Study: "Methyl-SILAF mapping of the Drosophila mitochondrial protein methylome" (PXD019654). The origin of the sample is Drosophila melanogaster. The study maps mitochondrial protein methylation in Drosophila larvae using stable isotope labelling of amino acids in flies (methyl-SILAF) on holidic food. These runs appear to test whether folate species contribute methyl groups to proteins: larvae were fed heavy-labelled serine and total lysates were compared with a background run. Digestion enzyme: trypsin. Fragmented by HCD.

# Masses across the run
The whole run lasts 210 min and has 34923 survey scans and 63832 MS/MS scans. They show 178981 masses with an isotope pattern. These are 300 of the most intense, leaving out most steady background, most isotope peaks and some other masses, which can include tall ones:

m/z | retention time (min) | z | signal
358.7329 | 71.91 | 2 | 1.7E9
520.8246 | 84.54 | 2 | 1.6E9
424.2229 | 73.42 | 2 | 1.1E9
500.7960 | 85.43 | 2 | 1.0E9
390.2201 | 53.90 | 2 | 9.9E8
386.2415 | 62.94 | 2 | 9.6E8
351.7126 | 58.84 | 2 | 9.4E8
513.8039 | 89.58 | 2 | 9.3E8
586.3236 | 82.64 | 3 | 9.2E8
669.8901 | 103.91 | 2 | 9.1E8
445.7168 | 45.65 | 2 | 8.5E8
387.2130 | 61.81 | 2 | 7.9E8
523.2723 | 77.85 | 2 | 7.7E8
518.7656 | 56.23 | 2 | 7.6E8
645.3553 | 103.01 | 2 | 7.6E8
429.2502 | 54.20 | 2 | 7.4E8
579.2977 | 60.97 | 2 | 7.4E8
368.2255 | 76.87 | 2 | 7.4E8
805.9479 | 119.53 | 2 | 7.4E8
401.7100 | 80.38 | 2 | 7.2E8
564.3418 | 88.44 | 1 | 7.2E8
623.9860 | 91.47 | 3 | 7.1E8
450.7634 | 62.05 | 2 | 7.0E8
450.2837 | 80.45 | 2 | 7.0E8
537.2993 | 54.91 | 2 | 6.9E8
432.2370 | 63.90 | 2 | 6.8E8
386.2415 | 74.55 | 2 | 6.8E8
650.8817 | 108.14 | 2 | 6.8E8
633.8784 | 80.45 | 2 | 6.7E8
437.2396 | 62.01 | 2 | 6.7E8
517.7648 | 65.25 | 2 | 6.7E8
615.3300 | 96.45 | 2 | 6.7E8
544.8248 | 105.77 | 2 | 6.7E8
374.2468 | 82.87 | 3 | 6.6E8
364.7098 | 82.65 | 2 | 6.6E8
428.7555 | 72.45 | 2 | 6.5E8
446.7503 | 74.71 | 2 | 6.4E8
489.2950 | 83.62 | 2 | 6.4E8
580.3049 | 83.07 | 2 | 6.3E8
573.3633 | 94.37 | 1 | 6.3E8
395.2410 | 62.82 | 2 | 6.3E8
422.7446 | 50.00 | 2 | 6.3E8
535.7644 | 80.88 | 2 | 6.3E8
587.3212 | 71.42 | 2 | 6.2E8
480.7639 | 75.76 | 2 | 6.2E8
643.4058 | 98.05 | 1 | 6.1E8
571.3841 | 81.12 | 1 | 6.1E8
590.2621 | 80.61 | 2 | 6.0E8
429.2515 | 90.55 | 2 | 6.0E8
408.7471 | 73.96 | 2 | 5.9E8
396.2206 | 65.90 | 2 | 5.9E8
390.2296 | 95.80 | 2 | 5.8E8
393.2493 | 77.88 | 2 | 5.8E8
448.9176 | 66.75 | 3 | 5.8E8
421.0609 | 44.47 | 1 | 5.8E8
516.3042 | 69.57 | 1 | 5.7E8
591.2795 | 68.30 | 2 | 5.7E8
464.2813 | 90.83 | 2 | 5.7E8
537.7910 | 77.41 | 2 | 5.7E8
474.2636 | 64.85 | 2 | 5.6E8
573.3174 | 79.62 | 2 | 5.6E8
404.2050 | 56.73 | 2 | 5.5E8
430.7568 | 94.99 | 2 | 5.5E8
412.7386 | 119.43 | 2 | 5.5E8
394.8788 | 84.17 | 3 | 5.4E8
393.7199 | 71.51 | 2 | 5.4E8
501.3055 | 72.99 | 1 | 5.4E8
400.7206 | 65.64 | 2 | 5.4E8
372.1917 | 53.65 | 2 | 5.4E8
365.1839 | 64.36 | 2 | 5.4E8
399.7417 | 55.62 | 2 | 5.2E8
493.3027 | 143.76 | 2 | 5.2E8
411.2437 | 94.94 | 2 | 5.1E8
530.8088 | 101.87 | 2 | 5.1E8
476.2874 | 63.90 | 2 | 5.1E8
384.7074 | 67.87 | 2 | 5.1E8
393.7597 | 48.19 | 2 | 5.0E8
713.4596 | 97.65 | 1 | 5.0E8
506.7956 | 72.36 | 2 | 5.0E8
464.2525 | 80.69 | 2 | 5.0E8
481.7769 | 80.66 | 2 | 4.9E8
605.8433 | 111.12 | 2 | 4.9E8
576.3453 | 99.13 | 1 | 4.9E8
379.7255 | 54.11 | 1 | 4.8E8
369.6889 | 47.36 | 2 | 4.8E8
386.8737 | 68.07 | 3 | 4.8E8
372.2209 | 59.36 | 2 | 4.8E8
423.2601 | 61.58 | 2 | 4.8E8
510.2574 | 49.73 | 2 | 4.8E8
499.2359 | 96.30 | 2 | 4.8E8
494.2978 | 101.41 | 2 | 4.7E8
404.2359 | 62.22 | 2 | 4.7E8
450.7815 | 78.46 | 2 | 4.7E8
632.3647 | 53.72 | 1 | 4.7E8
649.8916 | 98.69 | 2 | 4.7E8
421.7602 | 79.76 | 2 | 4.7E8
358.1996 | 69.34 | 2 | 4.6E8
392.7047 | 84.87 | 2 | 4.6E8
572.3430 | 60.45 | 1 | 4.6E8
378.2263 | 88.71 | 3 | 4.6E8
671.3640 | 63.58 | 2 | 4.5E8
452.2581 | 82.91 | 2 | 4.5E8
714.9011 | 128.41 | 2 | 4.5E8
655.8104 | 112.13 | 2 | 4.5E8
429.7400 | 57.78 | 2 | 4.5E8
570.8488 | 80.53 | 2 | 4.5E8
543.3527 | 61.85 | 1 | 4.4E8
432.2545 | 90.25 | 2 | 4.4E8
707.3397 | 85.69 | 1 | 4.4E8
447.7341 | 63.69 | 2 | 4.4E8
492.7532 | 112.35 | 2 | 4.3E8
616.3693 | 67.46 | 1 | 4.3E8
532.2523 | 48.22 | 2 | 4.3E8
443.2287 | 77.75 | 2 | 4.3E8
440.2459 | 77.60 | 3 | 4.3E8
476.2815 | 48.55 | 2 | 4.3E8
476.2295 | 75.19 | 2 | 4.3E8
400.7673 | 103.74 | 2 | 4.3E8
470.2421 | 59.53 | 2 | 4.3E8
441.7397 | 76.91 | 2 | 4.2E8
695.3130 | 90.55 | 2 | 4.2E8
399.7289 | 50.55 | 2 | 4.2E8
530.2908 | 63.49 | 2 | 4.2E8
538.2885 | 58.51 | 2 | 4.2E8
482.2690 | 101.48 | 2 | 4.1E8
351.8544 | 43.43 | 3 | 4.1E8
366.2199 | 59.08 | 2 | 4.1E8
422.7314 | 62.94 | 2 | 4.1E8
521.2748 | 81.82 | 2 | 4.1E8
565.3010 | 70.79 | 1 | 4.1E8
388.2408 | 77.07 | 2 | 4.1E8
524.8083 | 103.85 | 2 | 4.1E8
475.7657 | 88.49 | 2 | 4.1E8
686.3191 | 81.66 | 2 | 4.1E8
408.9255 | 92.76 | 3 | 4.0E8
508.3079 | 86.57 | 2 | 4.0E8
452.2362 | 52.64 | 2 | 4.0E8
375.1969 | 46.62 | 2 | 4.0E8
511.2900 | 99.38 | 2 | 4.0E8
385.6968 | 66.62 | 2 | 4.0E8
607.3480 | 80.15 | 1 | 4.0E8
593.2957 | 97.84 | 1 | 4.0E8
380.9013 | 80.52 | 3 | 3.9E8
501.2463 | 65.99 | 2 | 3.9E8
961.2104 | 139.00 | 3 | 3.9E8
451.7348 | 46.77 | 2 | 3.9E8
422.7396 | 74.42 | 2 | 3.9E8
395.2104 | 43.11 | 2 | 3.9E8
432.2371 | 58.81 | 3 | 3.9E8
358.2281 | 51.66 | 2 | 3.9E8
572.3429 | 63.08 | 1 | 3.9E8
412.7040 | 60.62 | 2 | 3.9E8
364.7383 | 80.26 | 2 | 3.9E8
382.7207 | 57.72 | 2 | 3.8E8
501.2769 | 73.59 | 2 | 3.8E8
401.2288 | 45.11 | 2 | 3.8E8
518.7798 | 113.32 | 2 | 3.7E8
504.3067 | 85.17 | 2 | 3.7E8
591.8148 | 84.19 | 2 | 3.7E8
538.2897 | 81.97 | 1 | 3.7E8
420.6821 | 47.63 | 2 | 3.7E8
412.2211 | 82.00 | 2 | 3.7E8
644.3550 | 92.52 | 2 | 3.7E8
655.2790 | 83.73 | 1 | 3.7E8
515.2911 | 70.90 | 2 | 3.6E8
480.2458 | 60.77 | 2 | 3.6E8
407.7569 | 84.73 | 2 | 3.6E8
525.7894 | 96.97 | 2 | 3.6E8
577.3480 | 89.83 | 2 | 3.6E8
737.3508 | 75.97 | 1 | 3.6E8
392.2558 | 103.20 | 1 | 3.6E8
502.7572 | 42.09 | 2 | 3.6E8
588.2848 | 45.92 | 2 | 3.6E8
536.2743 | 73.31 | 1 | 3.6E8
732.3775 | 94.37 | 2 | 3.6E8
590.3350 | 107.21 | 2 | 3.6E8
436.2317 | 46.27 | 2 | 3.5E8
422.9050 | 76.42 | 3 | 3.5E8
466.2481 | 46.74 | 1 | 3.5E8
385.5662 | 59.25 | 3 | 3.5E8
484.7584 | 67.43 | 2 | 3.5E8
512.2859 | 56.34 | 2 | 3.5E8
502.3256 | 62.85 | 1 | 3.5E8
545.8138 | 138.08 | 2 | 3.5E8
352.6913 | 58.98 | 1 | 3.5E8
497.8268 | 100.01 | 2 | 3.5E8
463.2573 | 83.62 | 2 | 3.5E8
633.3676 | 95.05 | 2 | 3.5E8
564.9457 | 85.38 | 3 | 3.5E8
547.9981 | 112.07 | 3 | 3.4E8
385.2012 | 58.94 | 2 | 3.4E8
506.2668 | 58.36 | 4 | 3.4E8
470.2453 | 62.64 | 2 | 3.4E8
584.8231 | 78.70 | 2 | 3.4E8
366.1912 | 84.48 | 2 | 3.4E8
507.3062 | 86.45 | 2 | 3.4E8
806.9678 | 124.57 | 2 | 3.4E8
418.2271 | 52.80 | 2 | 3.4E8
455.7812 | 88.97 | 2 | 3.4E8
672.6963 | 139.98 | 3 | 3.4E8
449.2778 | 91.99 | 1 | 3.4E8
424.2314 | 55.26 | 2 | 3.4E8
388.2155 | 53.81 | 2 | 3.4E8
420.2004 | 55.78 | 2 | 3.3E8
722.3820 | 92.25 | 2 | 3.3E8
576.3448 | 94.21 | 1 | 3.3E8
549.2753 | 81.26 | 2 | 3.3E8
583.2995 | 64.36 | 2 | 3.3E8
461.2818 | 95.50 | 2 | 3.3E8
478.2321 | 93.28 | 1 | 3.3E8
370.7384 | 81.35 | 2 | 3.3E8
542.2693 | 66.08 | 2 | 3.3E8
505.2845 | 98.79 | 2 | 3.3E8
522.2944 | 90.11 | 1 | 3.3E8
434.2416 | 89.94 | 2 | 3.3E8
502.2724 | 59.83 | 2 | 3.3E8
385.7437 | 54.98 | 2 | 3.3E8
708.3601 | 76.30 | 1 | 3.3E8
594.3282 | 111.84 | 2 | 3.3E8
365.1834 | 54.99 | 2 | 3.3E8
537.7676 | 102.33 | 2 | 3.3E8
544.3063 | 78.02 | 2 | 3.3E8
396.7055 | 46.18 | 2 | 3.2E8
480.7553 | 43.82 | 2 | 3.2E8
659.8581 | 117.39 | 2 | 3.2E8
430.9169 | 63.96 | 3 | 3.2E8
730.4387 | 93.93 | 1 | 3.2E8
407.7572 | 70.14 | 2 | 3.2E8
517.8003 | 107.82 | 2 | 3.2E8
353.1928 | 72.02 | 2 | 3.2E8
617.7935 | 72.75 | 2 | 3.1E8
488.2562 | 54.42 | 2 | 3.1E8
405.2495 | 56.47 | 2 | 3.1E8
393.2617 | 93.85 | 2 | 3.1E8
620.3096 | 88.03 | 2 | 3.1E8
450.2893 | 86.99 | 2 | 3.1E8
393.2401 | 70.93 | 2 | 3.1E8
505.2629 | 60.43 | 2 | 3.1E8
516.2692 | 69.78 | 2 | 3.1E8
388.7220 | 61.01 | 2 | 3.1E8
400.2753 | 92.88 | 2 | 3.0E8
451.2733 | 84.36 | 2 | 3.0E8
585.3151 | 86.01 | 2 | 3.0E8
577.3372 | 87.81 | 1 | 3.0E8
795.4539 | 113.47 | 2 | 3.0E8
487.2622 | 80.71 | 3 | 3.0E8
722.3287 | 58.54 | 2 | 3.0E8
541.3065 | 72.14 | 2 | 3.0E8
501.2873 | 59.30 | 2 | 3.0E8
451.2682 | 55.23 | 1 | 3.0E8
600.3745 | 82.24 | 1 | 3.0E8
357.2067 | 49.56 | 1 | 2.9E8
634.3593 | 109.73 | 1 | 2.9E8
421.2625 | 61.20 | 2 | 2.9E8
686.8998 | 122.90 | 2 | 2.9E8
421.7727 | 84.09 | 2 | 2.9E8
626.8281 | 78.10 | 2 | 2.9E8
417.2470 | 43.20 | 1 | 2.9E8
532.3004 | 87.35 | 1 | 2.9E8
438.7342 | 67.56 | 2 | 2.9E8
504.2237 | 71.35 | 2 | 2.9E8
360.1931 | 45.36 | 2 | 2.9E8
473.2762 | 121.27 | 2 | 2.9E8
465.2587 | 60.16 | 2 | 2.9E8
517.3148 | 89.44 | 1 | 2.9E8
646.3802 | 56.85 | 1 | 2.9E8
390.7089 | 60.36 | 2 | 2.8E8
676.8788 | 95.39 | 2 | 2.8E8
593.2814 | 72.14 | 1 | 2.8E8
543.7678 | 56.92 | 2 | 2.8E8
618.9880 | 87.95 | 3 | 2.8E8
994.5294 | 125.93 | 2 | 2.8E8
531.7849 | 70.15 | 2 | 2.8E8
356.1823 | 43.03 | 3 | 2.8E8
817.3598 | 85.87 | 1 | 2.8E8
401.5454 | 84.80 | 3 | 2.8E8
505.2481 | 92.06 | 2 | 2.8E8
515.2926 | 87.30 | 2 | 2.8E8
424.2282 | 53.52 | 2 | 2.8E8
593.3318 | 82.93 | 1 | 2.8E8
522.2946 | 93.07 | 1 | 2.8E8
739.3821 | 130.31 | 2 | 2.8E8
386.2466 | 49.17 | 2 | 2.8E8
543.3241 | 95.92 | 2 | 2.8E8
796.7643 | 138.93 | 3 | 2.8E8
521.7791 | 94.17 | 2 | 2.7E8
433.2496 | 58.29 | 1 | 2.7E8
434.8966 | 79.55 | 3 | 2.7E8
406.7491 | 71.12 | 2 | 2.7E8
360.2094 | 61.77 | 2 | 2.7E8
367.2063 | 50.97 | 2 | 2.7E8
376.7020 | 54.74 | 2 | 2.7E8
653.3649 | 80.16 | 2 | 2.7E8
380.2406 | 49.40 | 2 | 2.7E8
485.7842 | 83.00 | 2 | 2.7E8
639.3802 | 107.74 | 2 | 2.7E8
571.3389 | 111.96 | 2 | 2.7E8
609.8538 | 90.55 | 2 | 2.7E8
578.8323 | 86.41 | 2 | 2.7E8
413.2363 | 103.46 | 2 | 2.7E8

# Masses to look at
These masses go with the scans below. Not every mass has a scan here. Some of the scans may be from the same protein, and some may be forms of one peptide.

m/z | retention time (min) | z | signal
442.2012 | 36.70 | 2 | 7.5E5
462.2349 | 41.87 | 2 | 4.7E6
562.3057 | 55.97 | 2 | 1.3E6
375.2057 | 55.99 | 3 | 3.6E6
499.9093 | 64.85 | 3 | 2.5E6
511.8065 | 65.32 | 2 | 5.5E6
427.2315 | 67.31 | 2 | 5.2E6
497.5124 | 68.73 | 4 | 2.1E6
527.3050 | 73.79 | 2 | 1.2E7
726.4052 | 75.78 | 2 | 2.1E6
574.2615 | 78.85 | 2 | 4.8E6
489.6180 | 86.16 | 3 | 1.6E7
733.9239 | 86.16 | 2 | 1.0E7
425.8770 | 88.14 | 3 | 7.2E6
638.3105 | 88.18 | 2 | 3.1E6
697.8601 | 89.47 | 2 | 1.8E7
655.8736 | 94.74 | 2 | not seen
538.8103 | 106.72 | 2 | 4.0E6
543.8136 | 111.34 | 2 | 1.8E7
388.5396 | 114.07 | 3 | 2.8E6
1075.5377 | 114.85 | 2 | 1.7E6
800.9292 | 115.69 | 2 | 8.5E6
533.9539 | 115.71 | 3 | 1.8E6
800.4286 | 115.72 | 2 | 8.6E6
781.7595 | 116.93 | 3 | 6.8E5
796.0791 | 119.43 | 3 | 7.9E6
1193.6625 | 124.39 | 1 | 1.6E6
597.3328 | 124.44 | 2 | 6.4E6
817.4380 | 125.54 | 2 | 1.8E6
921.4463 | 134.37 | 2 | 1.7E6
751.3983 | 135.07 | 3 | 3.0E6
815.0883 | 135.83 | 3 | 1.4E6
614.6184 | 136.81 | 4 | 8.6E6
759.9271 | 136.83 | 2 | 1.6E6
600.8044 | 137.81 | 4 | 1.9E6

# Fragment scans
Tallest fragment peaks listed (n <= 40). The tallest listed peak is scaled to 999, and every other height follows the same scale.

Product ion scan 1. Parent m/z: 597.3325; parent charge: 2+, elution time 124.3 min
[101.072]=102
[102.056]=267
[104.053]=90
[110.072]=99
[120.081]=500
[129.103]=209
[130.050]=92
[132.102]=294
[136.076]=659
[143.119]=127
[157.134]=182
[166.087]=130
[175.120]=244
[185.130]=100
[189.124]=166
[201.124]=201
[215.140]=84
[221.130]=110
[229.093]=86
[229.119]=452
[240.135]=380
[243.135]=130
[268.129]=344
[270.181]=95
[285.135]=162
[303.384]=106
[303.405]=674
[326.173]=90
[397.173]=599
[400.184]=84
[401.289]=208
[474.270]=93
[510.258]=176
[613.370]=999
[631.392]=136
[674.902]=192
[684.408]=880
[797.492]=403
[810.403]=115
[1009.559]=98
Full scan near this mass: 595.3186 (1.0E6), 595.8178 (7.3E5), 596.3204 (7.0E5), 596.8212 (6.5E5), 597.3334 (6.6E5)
Peptide call: (-17.03)-QGVELAPDLLR
Assignment confidence: 0.99
Ions assigned:
- imm. Q, 101.07
- imm. E, 102.06
- internal-LA-CO, 157.13
- y1, 175.12
- internal-LA, 185.13
- internal-VE-CO, 201.12
- internal-EL-CO, 215.14
- internal-VE, 229.12
- a3, 240.14
- internal-EL, 243.14
- b3, 268.13
- internal-PDL, 326.17
- b4, 397.17
- y3, 401.29
- b5, 510.26
- y5, 613.37
- y6, 684.41
- y7, 797.49

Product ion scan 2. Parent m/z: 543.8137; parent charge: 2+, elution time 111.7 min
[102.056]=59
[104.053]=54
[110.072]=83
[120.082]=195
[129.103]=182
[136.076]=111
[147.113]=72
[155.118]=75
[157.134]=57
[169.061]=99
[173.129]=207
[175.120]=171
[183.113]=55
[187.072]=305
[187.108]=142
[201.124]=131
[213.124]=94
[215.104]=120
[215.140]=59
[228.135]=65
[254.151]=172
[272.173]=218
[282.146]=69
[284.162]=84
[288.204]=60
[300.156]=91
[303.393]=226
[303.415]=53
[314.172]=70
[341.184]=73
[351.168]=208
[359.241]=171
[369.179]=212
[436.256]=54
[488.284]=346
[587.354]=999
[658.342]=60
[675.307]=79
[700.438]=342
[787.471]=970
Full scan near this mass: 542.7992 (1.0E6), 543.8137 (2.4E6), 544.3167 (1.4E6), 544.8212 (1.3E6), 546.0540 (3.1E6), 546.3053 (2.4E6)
Peptide call: EGISIVEALR
Assignment confidence: 0.99
Ions assigned:
- a1, 102.06
- b2-H2O, 169.06
- internal-IS-CO, 173.13
- y1, 175.12
- internal-IS-H2O, 183.11
- b2, 187.07
- internal-IS, 201.12
- b3-H2O, 282.15
- y2, 288.20
- b3, 300.16
- internal-EAL, 314.17
- y3, 359.24
- b4-H2O, 369.18
- y4, 488.28
- y5, 587.35
- y6, 700.44
- y7, 787.47

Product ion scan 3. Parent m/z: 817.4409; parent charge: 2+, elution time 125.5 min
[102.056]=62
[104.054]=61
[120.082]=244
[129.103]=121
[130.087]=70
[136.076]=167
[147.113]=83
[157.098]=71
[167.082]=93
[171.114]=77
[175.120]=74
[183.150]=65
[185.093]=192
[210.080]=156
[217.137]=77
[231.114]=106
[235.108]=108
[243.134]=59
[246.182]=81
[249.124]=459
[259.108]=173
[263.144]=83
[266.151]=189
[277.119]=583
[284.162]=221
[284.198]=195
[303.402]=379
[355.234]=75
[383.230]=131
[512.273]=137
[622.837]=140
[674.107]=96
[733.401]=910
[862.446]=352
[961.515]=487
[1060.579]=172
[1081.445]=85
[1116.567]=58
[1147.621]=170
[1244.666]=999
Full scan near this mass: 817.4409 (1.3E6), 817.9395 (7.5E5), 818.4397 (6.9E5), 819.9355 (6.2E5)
Peptide call: EFIPSVVEPSFGIGR
Assignment confidence: 0.99
Ions assigned:
- a1, 102.06
- imm. F, 120.08
- internal-PS-CO, 157.10
- internal-PS-H2O, 167.08
- internal-GI, 171.11
- y1, 175.12
- internal-PS, 185.09
- internal-SF, 235.11
- a2, 249.12
- b2-H2O, 259.11
- internal-PSV-H2O, 266.15
- b2, 277.12
- internal-PSV, 284.16
- internal-PSVV, 383.23
- internal-PSVVE, 512.27
- y12^2, 622.84
- y7, 733.40
- y8, 862.45
- y9, 961.52
- y10, 1060.58
- y11, 1147.62
- y12, 1244.67

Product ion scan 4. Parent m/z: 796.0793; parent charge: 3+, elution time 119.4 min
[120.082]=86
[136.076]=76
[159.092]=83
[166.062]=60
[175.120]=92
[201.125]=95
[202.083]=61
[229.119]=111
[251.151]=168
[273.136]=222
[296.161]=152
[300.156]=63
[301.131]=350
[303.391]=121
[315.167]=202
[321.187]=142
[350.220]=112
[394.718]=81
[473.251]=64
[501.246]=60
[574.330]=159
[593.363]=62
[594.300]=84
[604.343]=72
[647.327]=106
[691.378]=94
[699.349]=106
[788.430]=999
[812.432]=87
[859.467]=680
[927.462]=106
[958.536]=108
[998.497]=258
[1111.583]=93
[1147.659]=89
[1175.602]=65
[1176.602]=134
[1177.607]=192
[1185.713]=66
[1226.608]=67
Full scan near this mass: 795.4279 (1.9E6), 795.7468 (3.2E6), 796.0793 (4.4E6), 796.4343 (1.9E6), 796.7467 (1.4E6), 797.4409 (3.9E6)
Peptide call: IHVSFDIDALDSNVAPSTGTAVR at M+1
Assignment confidence: 0.98
Ions assigned:
- imm. F, 120.08
- y1, 175.12
- internal-DI-CO, 201.13
- internal-SN, 202.08
- internal-DI, 229.12
- b2, 251.15
- internal-IDA, 300.16
- b3, 350.22
- y8^2, 394.72
- y6, 604.34
- y7, 691.38
- b6, 699.35
- y8, 788.43
- b7, 812.43
- y9, 859.47
- b8, 927.46
- y10, 958.54
- b9, 998.50
- b10, 1111.58
- b11, 1226.61

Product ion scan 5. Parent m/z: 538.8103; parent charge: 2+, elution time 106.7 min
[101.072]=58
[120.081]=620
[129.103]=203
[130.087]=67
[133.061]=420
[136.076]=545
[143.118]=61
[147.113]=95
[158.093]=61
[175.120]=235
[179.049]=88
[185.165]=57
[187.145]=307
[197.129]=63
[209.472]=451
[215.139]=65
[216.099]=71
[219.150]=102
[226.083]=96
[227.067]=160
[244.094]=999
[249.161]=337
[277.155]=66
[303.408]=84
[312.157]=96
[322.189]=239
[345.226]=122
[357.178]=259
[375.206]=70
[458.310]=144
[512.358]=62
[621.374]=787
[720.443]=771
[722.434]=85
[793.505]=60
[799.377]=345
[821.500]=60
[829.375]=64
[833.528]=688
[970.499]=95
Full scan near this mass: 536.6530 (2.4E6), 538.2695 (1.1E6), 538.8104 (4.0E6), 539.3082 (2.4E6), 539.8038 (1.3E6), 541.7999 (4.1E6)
Peptide call: DQLVYIGLR
Assignment confidence: 0.99
Ions assigned:
- imm. Q, 101.07
- imm. Y, 136.08
- y1-NH3, 158.09
- y1, 175.12
- a2, 216.10
- b2-H2O, 226.08
- b2-NH3, 227.07
- b2, 244.09
- internal-YI-CO, 249.16
- internal-YI, 277.16
- y3, 345.23
- b3, 357.18
- y4, 458.31
- y5, 621.37
- y6, 720.44
- y7, 833.53

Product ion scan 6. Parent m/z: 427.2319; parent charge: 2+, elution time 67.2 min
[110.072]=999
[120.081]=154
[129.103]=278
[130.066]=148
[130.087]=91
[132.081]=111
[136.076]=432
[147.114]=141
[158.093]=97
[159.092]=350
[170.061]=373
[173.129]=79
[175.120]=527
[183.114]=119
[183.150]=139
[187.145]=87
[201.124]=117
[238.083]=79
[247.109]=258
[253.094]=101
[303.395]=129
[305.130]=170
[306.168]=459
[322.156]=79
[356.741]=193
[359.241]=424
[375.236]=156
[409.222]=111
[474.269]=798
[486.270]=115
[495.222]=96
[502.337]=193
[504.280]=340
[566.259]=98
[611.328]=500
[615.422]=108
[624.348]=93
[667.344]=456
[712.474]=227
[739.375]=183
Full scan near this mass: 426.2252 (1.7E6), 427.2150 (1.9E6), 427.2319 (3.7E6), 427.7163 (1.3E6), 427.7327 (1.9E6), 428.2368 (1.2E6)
Peptide call: DHELALR
Assignment confidence: 0.75
Ions assigned:
- imm. H, 110.07
- y1-NH3, 158.09
- y1, 175.12
- b2, 253.09
- y3, 359.24
- b4, 495.22
- b5, 566.26

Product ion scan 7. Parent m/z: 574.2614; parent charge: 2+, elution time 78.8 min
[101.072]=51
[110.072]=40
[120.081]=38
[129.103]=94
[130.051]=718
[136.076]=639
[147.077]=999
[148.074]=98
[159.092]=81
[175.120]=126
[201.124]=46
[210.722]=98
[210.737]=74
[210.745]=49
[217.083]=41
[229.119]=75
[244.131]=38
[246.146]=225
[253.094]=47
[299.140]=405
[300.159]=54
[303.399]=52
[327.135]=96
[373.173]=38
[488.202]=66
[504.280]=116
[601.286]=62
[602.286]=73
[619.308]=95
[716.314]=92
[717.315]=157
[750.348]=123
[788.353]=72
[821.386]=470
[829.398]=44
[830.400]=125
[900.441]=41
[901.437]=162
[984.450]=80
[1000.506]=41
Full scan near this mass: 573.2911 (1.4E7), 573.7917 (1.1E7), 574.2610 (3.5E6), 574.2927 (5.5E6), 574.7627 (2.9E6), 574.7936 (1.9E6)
Peptide call: YYAMDTIDR
Assignment confidence: 0.99
Ions assigned:
- imm. Y, 136.08
- y1, 175.12
- y4-NH3^2, 244.13
- a2, 299.14
- b2, 327.14
- y4, 504.28
- y5-NH3, 602.29
- y5, 619.31
- y6, 750.35
- y7, 821.39
- y8, 984.45

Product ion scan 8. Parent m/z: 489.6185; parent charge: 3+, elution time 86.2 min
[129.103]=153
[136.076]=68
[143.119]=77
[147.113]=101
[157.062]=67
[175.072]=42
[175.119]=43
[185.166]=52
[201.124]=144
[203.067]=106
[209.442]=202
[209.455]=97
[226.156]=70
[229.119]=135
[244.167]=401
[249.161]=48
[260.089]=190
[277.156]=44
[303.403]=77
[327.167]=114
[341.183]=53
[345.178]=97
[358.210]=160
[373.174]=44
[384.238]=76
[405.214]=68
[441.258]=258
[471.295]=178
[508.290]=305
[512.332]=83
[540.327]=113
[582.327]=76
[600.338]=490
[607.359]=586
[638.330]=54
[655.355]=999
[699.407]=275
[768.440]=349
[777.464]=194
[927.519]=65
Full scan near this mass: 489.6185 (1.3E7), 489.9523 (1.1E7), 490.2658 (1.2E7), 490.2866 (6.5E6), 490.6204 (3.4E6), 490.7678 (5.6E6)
Peptide call: RVQGVDLVEINPK
Assignment confidence: 0.99
Ions assigned:
- y1-H2O, 129.10
- y1, 147.11
- internal-DL-CO, 201.12
- y2-H2O, 226.16
- internal-DL, 229.12
- y2, 244.17
- y3-NH3, 341.18
- y3, 358.21
- b3, 384.24
- b4, 441.26
- y4, 471.30
- a5, 512.33
- b5, 540.33
- y5-H2O, 582.33
- y5, 600.34
- b6-NH3, 638.33
- b6, 655.36
- y6, 699.41
- b7, 768.44
- y8, 927.52
Probable second peptide in the scan: SDGIVGLYR [z=2] - y1 175.12, b2 203.07, b3 260.09, b4 373.17, y4 508.29, y5 607.36, y7 777.46

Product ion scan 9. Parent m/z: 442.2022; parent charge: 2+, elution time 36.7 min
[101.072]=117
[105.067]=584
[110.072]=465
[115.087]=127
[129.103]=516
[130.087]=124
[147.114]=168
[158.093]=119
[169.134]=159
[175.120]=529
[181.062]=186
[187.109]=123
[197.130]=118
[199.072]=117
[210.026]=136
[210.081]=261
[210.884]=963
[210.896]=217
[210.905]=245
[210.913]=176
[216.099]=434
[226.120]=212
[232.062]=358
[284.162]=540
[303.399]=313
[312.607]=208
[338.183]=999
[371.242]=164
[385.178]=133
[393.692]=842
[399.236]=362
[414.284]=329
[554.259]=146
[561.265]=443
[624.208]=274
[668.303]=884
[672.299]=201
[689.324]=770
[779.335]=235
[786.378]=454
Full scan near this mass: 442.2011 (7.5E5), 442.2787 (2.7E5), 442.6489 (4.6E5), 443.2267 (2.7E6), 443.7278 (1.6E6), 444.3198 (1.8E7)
Peptide call: SQNTDYR
Assignment confidence: 0.98
Ions assigned:
- imm. Q, 101.07
- y1-NH3, 158.09
- y1, 175.12
- b2-NH3, 199.07
- b2, 216.10
- y2, 338.18
- y4, 554.26
- y5, 668.30
- y6-NH3, 779.34

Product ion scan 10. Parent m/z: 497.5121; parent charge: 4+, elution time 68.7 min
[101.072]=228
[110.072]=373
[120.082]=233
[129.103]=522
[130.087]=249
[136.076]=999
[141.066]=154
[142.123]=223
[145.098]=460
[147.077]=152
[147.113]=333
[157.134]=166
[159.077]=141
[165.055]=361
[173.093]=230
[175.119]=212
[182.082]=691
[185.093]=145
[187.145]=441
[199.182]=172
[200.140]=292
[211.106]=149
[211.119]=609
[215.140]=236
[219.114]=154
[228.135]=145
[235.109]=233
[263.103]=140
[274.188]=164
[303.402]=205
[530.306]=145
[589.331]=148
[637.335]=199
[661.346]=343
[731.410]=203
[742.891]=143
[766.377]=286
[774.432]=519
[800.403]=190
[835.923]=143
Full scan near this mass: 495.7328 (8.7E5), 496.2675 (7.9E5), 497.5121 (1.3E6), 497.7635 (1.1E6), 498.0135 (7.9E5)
Peptide call: LTTADGQSHDLGKDTISVK at M+1
Assignment confidence: 0.90
Ions assigned:
- imm. Q, 101.07
- imm. H, 110.07
- y1-H2O, 129.10
- y1-NH3, 130.09
- y1, 147.11
- a2, 187.15
- b2, 215.14
- y14^2, 742.89
- y15^2, 800.40
- y16^2, 835.92

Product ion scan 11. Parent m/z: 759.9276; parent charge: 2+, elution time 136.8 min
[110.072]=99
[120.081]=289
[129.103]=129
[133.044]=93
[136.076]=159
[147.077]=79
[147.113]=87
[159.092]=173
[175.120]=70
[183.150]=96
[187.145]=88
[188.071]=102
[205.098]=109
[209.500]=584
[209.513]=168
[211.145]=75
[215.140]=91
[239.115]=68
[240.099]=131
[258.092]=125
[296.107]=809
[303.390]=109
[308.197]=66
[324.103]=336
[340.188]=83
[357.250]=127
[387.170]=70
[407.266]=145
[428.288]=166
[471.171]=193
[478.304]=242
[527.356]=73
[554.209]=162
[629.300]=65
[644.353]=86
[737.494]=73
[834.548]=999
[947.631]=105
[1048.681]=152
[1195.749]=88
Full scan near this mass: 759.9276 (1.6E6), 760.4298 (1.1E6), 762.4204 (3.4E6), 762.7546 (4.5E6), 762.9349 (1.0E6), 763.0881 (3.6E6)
Peptide call: C(+57.02)YFTLPPLVAPIK
Assignment confidence: 0.99
Ions assigned:
- imm. F, 120.08
- y1-H2O, 129.10
- a1, 133.04
- imm. Y, 136.08
- y1, 147.11
- internal-LP-CO, 183.15
- internal-TL-CO, 187.15
- internal-LP, 211.15
- internal-TL, 215.14
- a2, 296.11
- internal-LPP, 308.20
- b2, 324.10
- y3, 357.25
- internal-PPLV, 407.27
- y4, 428.29
- b3, 471.17
- internal-PPLVA, 478.30
- y5, 527.36
- b4-H2O, 554.21
- y7, 737.49
- y8, 834.55
- y9, 947.63
- y10, 1048.68
- y11, 1195.75

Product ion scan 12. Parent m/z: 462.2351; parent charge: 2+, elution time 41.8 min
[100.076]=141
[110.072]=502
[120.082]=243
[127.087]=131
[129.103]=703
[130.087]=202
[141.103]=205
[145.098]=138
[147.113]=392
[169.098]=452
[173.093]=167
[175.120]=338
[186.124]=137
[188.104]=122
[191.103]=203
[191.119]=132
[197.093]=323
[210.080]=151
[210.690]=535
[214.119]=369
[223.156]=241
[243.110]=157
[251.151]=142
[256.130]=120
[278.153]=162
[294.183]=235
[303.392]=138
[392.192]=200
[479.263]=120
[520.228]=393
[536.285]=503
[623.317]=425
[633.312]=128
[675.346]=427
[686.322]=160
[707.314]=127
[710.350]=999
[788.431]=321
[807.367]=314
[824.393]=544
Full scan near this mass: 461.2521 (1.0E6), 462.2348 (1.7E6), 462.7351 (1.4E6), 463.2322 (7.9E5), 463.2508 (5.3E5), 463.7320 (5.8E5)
Peptide call: VNSSGGQFK
Assignment confidence: 0.99
Ions assigned:
- imm. F, 120.08
- y1-H2O, 129.10
- y1-NH3, 130.09
- y1, 147.11
- a2, 186.12
- b2-NH3, 197.09
- b2, 214.12
- internal-GGQ, 243.11
- y2, 294.18
- y4, 479.26
- y5, 536.29
- y6, 623.32
- y7, 710.35
- y8-NH3, 807.37
- y8, 824.39

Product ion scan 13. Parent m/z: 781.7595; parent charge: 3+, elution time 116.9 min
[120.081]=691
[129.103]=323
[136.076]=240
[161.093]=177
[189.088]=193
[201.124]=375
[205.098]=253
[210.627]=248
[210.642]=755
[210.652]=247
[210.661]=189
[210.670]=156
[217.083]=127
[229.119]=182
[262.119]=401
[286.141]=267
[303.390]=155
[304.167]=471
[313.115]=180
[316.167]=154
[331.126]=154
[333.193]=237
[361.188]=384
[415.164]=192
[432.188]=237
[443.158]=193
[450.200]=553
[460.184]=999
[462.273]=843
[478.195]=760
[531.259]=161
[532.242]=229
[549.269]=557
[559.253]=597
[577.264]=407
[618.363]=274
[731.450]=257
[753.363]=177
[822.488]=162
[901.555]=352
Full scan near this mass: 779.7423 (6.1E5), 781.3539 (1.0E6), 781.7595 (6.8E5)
Peptide call: STGSTAPREPEQSLGIIGVPFAK at M+1
Assignment confidence: 0.60
Ions assigned:
- imm. F, 120.08
- y1-H2O, 129.10
- a2, 161.09
- b2, 189.09
- y2-NH3, 201.12
- internal-PFA, 316.17
- y4, 462.27
- y6, 618.36
- y7, 731.45
- y9, 901.56

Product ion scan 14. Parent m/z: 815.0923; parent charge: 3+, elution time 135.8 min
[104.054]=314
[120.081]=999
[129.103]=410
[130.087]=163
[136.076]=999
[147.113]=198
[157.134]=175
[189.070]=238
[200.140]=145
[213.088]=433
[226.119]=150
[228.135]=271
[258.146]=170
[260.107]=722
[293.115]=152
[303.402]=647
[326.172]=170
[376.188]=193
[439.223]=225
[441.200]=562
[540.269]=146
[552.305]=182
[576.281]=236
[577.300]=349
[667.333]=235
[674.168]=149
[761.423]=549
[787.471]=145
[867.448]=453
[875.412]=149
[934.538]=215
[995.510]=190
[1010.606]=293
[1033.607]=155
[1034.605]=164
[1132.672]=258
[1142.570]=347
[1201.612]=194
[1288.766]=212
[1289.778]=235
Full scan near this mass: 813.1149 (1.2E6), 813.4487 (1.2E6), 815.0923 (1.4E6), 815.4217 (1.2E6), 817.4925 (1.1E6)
Peptide call: ALKEYGVPDIDVFQTVDLYEK at M+1
Assignment confidence: 0.90
Ions assigned:
- imm. F, 120.08
- y1-H2O, 129.10
- y1-NH3, 130.09
- imm. Y, 136.08
- y1, 147.11
- a2, 157.13
- internal-PD, 213.09
- y2-H2O, 258.15
- internal-EY, 293.12
- internal-PDI, 326.17
- y3, 439.22
- internal-PDID, 441.20
- internal-PDIDV, 540.27
- y4, 552.31
- y5, 667.33
- b7, 761.42
- y7, 867.45
- y8, 995.51
- y9, 1142.57
- b11, 1201.61

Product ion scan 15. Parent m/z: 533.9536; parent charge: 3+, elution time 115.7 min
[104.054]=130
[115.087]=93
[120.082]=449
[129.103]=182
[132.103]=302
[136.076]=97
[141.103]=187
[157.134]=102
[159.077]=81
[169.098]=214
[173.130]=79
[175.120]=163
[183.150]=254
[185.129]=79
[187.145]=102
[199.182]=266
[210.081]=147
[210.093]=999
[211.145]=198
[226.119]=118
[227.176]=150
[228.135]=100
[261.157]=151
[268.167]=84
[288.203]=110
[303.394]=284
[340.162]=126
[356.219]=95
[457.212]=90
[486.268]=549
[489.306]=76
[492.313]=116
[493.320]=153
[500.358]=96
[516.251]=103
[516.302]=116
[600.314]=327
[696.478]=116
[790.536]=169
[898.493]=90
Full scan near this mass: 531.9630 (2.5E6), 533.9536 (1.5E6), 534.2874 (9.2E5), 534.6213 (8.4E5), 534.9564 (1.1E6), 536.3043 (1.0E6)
Peptide call: IIEMTLDALNPQNK
Assignment confidence: 0.90
Ions assigned:
- imm. M, 104.05
- y1-H2O, 129.10
- a2, 199.18
- b2, 227.18
- y2, 261.16
- internal-NPQ, 340.16
- b3, 356.22
- y4, 486.27
- y5, 600.31

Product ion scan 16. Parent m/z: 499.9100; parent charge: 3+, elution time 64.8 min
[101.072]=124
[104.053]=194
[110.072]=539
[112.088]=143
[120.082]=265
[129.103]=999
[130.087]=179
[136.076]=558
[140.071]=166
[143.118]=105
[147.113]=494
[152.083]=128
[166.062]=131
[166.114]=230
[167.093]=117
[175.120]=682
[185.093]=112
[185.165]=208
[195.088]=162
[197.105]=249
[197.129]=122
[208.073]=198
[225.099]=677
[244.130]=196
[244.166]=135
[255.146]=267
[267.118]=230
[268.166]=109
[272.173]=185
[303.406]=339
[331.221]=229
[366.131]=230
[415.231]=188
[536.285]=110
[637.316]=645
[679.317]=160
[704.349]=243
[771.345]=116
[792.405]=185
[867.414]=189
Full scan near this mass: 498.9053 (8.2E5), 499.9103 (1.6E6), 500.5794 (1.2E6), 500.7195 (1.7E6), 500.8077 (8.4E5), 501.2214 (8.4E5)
Peptide call: SHSDYVLSYDRR
Assignment confidence: 0.90
Ions assigned:
- imm. H, 110.07
- imm. R-NH3, 112.09
- imm. Y, 136.08
- y2^2, 166.11
- y1, 175.12
- a2, 197.11
- b2, 225.10
- y2, 331.22
- internal-SDY, 366.13
- y8^2, 536.29
- y10^2, 637.32
- y5-NH3, 679.32
- y6-NH3, 792.41

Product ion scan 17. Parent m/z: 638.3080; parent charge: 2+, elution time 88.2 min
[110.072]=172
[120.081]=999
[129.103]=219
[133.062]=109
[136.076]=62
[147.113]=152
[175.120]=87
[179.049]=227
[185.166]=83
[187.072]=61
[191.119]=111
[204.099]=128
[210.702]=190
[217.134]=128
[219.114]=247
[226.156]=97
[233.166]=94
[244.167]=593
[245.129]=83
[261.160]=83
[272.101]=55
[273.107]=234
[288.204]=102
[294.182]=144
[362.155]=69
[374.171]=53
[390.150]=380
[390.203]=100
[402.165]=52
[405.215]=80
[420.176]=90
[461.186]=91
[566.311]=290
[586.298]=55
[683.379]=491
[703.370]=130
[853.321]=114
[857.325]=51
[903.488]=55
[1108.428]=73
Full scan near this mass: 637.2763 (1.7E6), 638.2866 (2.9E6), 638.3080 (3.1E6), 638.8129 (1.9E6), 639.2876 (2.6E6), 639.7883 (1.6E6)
Peptide call: QDESIHPFFR
Assignment confidence: 0.90
Ions assigned:
- imm. H, 110.07
- imm. F, 120.08
- y1, 175.12
- y4, 566.31
- y5, 703.37
- y7, 903.49

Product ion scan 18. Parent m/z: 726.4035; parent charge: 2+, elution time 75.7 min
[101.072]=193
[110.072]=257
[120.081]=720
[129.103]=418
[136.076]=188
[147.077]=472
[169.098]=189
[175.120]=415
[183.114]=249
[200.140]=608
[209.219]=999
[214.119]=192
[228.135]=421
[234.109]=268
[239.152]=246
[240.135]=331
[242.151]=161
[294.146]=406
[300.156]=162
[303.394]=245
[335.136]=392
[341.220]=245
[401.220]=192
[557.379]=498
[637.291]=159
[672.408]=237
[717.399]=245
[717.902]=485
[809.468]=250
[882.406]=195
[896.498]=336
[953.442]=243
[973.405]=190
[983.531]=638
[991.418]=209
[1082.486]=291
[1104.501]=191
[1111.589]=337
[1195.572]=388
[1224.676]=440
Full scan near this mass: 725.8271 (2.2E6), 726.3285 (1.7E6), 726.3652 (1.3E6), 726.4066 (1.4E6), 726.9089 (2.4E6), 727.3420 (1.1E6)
Peptide call: QVLQSSHDGLVIR
Assignment confidence: 0.99
Ions assigned:
- a1, 101.07
- imm. H, 110.07
- y1, 175.12
- a2, 200.14
- b2, 228.14
- internal-LQ, 242.15
- b3, 341.22
- y5, 557.38
- y6, 672.41
- parent-H2O^2, 717.40
- y7, 809.47
- y8, 896.50
- y9, 983.53
- y10, 1111.59
- y11, 1224.68

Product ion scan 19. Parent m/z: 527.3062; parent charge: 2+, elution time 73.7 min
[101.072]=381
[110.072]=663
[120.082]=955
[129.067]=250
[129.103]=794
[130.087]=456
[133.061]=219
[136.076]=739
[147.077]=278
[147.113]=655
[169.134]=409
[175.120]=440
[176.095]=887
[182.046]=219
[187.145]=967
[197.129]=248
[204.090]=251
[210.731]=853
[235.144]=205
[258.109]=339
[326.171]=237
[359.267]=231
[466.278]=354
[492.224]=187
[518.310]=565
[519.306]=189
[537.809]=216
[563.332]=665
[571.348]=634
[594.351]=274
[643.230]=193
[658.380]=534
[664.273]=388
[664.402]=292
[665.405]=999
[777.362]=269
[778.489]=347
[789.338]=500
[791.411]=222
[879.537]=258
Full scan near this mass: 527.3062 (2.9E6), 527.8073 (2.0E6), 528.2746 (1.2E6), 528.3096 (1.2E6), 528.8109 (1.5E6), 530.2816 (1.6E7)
Peptide call: unassigned

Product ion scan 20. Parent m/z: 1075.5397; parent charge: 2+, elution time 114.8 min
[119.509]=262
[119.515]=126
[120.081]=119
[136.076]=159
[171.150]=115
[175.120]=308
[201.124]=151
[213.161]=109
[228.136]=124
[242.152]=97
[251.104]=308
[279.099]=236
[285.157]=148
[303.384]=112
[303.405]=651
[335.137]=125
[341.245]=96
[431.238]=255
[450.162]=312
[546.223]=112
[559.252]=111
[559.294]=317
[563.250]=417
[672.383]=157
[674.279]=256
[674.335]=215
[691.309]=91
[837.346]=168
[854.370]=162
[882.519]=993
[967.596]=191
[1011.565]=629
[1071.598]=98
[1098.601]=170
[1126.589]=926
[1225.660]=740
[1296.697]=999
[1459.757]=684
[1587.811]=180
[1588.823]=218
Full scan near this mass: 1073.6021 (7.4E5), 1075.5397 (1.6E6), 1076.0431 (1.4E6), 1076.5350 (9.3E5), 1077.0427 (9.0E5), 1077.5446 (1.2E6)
Peptide call: DYGNLQYAVDEPLLQQQR
Assignment confidence: 0.90
Ions assigned:
- imm. Y, 136.08
- y1, 175.12
- internal-NL, 228.14
- internal-LQ, 242.15
- a2, 251.10
- b2, 279.10
- internal-GNL, 285.16
- internal-YGN, 335.14
- y3, 431.24
- b4, 450.16
- b5-NH3, 546.22
- y4, 559.29
- b5, 563.25
- y5, 672.38
- b6-NH3, 674.28
- b6, 691.31
- b7-NH3, 837.35
- b7, 854.37
- y7, 882.52
- y8, 1011.57
- y9, 1126.59
- y10, 1225.66
- y11, 1296.70
- y12, 1459.76
- y13, 1587.81
- y13 M+1, 1588.82

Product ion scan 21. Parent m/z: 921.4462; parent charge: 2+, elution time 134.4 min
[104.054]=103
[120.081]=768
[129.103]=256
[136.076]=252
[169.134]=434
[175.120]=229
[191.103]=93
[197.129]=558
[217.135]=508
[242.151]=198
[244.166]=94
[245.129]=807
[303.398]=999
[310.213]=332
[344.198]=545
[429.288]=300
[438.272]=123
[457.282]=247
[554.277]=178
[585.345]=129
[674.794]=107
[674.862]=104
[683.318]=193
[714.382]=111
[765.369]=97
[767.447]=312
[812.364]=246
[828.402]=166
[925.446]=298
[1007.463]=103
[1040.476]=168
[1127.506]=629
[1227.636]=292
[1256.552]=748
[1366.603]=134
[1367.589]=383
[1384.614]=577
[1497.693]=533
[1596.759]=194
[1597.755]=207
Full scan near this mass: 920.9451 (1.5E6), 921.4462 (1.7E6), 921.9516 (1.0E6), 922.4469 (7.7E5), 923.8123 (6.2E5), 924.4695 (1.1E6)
Peptide call: FPVLQESDIEETFMR at M+1
Assignment confidence: 0.99
Ions assigned:
- imm. M, 104.05
- imm. F, 120.08
- internal-PV-CO, 169.13
- y1, 175.12
- internal-PV, 197.13
- a2, 217.14
- internal-LQ, 242.15
- b2, 245.13
- internal-PVL, 310.21
- b3, 344.20
- a4, 429.29
- internal-PVLQ, 438.27
- b4, 457.28
- y4, 554.28
- b5, 585.35
- y5, 683.32
- b6, 714.38
- y6, 812.36
- y7, 925.45
- y8, 1040.48
- y9, 1127.51
- y10, 1256.55
- y11-H2O, 1366.60
- y11-NH3, 1367.59
- y11, 1384.61
- y12, 1497.69
- y13, 1596.76
- y13 M+1, 1597.76

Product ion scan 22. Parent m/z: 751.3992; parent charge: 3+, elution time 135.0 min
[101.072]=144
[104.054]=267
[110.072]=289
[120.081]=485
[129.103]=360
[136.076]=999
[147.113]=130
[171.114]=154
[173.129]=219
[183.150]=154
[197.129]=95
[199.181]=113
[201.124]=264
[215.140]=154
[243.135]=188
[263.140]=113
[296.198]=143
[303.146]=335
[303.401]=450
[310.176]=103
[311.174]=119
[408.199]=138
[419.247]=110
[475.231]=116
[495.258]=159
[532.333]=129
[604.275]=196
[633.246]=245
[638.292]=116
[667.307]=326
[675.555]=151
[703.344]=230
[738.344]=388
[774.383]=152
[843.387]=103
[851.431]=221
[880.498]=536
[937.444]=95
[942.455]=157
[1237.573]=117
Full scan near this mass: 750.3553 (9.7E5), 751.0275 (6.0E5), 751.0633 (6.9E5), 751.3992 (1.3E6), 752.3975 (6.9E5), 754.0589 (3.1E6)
Peptide call: LSLEEITKVEEQLAGDGQYK at M+2
Assignment confidence: 0.90
Ions assigned:
- imm. Q, 101.07
- y1-H2O, 129.10
- imm. Y, 136.08
- y1, 147.11
- a2, 173.13
- b2, 201.12
- b3-H2O, 296.20
- y2, 310.18
- y4, 495.26
- y6, 667.31
- y7, 738.34
- y8, 851.43
- y11, 1237.57

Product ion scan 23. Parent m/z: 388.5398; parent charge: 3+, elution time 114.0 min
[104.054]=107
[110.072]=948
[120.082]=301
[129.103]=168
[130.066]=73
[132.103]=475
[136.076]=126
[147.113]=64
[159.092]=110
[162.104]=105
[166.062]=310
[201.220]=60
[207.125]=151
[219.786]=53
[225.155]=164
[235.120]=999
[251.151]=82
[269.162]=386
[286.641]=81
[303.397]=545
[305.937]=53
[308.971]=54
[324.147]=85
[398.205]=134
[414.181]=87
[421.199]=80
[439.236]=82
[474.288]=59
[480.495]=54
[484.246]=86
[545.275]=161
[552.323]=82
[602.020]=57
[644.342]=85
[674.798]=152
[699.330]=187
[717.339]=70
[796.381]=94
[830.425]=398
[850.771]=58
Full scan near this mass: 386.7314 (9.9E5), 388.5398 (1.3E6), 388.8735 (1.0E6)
Peptide call: VPHWVFEHL
Assignment confidence: 0.99
Ions assigned:
- imm. H, 110.07
- imm. F, 120.08
- y1, 132.10
- imm. W, 159.09
- internal-PH-CO, 207.13
- internal-PH, 235.12
- y2-H2O, 251.15
- y2, 269.16
- internal-HW, 324.15
- y3, 398.21
- internal-FEH, 414.18
- internal-PHW, 421.20
- y7^2, 484.25
- y4, 545.28
- y5, 644.34
- internal-PHWVFE, 796.38
- y6, 830.43

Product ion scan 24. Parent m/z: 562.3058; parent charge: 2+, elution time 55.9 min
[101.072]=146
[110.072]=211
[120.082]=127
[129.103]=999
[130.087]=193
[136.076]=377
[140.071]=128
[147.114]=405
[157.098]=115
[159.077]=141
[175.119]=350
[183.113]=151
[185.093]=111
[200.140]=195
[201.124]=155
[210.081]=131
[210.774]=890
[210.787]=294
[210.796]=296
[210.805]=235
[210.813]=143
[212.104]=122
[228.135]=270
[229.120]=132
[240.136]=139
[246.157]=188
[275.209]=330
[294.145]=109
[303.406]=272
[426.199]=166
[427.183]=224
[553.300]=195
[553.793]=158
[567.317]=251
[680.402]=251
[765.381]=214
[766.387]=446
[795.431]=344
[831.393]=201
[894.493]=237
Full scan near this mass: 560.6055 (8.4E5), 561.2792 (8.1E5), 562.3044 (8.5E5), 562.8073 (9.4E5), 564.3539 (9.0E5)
Peptide call: QTVDLYEKK
Assignment confidence: 0.99
Ions assigned:
- a1, 101.07
- y1-H2O, 129.10
- y1-NH3, 130.09
- imm. Y, 136.08
- y1, 147.11
- b2-H2O, 212.10
- y2, 275.21
- b4-H2O, 426.20
- b4-NH3, 427.18
- parent-H2O^2, 553.30
- parent-NH3^2, 553.79
- y4, 567.32
- y5, 680.40
- y6, 795.43
- b7-H2O, 831.39
- y7, 894.49

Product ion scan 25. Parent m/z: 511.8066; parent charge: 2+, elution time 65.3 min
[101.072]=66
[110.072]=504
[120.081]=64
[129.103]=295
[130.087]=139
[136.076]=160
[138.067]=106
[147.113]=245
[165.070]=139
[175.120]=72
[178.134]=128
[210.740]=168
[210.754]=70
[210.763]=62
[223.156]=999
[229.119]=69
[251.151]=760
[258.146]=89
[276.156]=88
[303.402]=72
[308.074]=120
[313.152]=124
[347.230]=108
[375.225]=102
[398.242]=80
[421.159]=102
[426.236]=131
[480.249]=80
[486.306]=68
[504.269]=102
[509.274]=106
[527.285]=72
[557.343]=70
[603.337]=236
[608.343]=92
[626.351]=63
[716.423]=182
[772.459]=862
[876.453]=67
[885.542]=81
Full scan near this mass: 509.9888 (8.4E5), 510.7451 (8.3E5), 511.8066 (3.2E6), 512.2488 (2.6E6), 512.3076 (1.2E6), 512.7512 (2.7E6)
Peptide call: HLPTNITVK
Assignment confidence: 0.99
Ions assigned:
- imm. H, 110.07
- y1-H2O, 129.10
- y1-NH3, 130.09
- y1, 147.11
- a2, 223.16
- b2, 251.15
- internal-PTN, 313.15
- y3, 347.23
- internal-LPTN, 426.24
- internal-PTNIT, 527.29
- internal-PTNITV, 626.35
- y7, 772.46
- y8, 885.54
Probable second peptide in the scan: M(+15.99)C(+57.02)LVEVEK [z=2] - y2 276.16, b2 308.07, y3 375.23, b3 421.16, y4 504.27, y5 603.34, y6 716.42, y7 876.45

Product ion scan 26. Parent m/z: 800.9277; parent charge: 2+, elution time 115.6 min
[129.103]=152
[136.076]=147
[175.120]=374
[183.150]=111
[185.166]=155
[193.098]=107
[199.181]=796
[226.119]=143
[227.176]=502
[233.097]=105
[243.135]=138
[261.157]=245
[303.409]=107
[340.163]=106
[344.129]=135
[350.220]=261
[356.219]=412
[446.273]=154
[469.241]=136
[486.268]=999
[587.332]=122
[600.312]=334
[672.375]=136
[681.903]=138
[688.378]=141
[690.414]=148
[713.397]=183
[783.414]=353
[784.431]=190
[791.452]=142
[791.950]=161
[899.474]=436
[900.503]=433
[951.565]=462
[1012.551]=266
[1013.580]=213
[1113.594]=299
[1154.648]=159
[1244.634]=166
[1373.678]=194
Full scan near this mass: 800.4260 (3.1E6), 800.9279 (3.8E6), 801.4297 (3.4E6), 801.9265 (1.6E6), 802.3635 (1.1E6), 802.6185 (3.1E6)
Peptide call: IIEMTLDALNPQNK at M+1
Assignment confidence: 0.99
Ions assigned:
- y1-H2O, 129.10
- a2, 199.18
- internal-PQ, 226.12
- b2, 227.18
- internal-MT, 233.10
- internal-IE, 243.14
- y2, 261.16
- internal-NPQ, 340.16
- b3, 356.22
- y4, 486.27
- y5, 600.31
- y6, 713.40
- y7, 784.43
- y9, 1012.55
- y10, 1113.59
- y11, 1244.63
- y12, 1373.68

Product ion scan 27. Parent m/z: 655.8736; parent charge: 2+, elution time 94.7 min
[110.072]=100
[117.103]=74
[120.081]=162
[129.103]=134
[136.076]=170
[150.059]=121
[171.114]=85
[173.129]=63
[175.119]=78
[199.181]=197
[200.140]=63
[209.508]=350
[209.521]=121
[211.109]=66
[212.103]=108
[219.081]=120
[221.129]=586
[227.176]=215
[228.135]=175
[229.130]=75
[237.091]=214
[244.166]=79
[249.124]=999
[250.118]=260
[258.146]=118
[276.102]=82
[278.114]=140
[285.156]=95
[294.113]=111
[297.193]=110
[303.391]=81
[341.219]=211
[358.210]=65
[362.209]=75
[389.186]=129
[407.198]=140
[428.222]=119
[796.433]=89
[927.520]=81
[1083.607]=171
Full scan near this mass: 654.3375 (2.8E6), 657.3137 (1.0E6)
Relative to scan 8, this peptide measures about 156.10 Da lighter. Recurring here: scan 8's y2, y3 and y8. Shifted by that mass: that scan's b3 to 228.14 (b2 here), b4 to 285.16 (b3 here).
Peptide call: VQGVDLVEINPK
Assignment confidence: 0.90
Ions assigned:
- y1-H2O, 129.10
- a2, 200.14
- b2-NH3, 211.11
- b2, 228.14
- y2, 244.17
- b3, 285.16
- y3, 358.21
- y8, 927.52
- y10, 1083.61

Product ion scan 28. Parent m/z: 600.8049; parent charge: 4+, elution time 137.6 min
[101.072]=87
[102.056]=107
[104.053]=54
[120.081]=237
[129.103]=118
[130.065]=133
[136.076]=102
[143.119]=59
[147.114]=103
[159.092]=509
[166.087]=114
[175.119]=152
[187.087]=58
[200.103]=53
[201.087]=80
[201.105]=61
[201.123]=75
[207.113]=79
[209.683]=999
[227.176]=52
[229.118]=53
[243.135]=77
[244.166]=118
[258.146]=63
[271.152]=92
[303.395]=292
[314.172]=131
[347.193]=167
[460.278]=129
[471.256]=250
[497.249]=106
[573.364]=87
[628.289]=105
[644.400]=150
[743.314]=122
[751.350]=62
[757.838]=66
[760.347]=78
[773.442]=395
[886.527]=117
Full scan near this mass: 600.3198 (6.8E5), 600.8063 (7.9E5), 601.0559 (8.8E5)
Peptide call: RNPEMDKEAQEWIEAIIAEK
Assignment confidence: 0.99
Ions assigned:
- imm. Q, 101.07
- imm. E, 102.06
- imm. M, 104.05
- y1-H2O, 129.10
- y1, 147.11
- imm. W, 159.09
- internal-AQ, 200.10
- internal-EA, 201.09
- internal-II, 227.18
- internal-IE, 243.14
- y2-H2O, 258.15
- b2, 271.15
- internal-IEA, 314.17
- y3, 347.19
- y4, 460.28
- b4, 497.25
- y5, 573.36
- b5, 628.29
- y6, 644.40
- b6, 743.31
- b12^2, 757.84
- y7, 773.44
- y8, 886.53

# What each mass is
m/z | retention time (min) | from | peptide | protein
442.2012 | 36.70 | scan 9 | SQNTDYR | EndoG
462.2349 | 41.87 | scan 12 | VNSSGGQFK | Mp20
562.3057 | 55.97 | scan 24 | QTVDLYEKK | Mp20
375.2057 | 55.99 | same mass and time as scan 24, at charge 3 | QTVDLYEKK | Mp20
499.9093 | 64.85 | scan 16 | SHSDYVLSYDRR | EndoG
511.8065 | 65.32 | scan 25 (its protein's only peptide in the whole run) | HLPTNITVK | AT22563p2 (A1ZAD7) (rests on one peptide)
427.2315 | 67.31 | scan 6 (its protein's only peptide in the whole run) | DHELALR (uncertain) | jar, if the peptide is right (rests on one peptide)
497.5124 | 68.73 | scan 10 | LTTADGQSHDLGKDTISVK at M+1 | GlyRS
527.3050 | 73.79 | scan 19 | unassigned | -
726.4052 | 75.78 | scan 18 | QVLQSSHDGLVIR | Arg
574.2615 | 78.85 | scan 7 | YYAMDTIDR | Arg
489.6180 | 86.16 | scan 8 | RVQGVDLVEINPK | Arg
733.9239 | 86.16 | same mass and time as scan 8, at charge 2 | RVQGVDLVEINPK | Arg
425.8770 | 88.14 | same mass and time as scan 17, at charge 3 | QDESIHPFFR | EndoG
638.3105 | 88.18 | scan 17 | QDESIHPFFR | EndoG
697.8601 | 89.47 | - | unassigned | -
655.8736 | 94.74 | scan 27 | VQGVDLVEINPK | Arg
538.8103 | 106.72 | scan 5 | DQLVYIGLR | Arg
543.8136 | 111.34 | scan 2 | EGISIVEALR | Arg
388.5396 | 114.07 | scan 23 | VPHWVFEHL | EndoG
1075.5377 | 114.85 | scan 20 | DYGNLQYAVDEPLLQQQR | Arg
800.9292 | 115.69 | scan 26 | IIEMTLDALNPQNK at M+1 | Arg
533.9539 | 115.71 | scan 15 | IIEMTLDALNPQNK | Arg
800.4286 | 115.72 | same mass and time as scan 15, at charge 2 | IIEMTLDALNPQNK | Arg
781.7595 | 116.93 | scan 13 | STGSTAPREPEQSLGIIGVPFAK at M+1 (uncertain) | Arg, if the peptide is right
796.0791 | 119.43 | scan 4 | IHVSFDIDALDSNVAPSTGTAVR at M+1 | Arg
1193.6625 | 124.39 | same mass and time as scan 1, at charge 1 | (-17.03)-QGVELAPDLLR | Arg
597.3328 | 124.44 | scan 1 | (-17.03)-QGVELAPDLLR | Arg
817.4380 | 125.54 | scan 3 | EFIPSVVEPSFGIGR | GlyRS
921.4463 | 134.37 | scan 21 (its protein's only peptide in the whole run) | FPVLQESDIEETFMR at M+1 | AT22563p2 (A1ZAD7) (rests on one peptide)
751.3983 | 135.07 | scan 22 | LSLEEITKVEEQLAGDGQYK at M+2 | GlyRS
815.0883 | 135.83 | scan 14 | ALKEYGVPDIDVFQTVDLYEK at M+1 | Mp20
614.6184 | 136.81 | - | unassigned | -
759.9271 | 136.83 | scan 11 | C(+57.02)YFTLPPLVAPIK | GlyRS
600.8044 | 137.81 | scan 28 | RNPEMDKEAQEWIEAIIAEK | Mp20

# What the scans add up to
- Scans 1, 2, 4, 5, 7, 8, 15, 18, 20, 26 and 27: 10 peptides of Arginase (Arg, O76895). These scans cover residues 46-56, 62-92, 203-211, 228-236, 242-278, 285-294 and 298-310 of its 351 residues. Scan 13 may belong here too.
- Scans 3, 10, 11 and 22: 4 peptides of Glycine--tRNA ligase (GlyRS, Q9VUK8). These scans cover residues 554-592, 602-616 and 636-648 of its 765 residues.
- Scans 9, 16, 17 and 23: 4 peptides of Endonuclease (EndoG, Q7JXB9). These scans cover residues 89-100, 103-111 and 131-147 of its 310 residues.
- Scans 12, 14, 24 and 28: 4 peptides of Muscle-specific protein 20 (Mp20, P14318). These scans cover residues 15-34, 66-74 and 85-106 of its 184 residues.
- Scans 21 and 25: 2 peptides of AT22563p2 (Dmel\CG30100, A1ZAD7). These scans cover residues 27-41 and 61-69 of its 146 residues.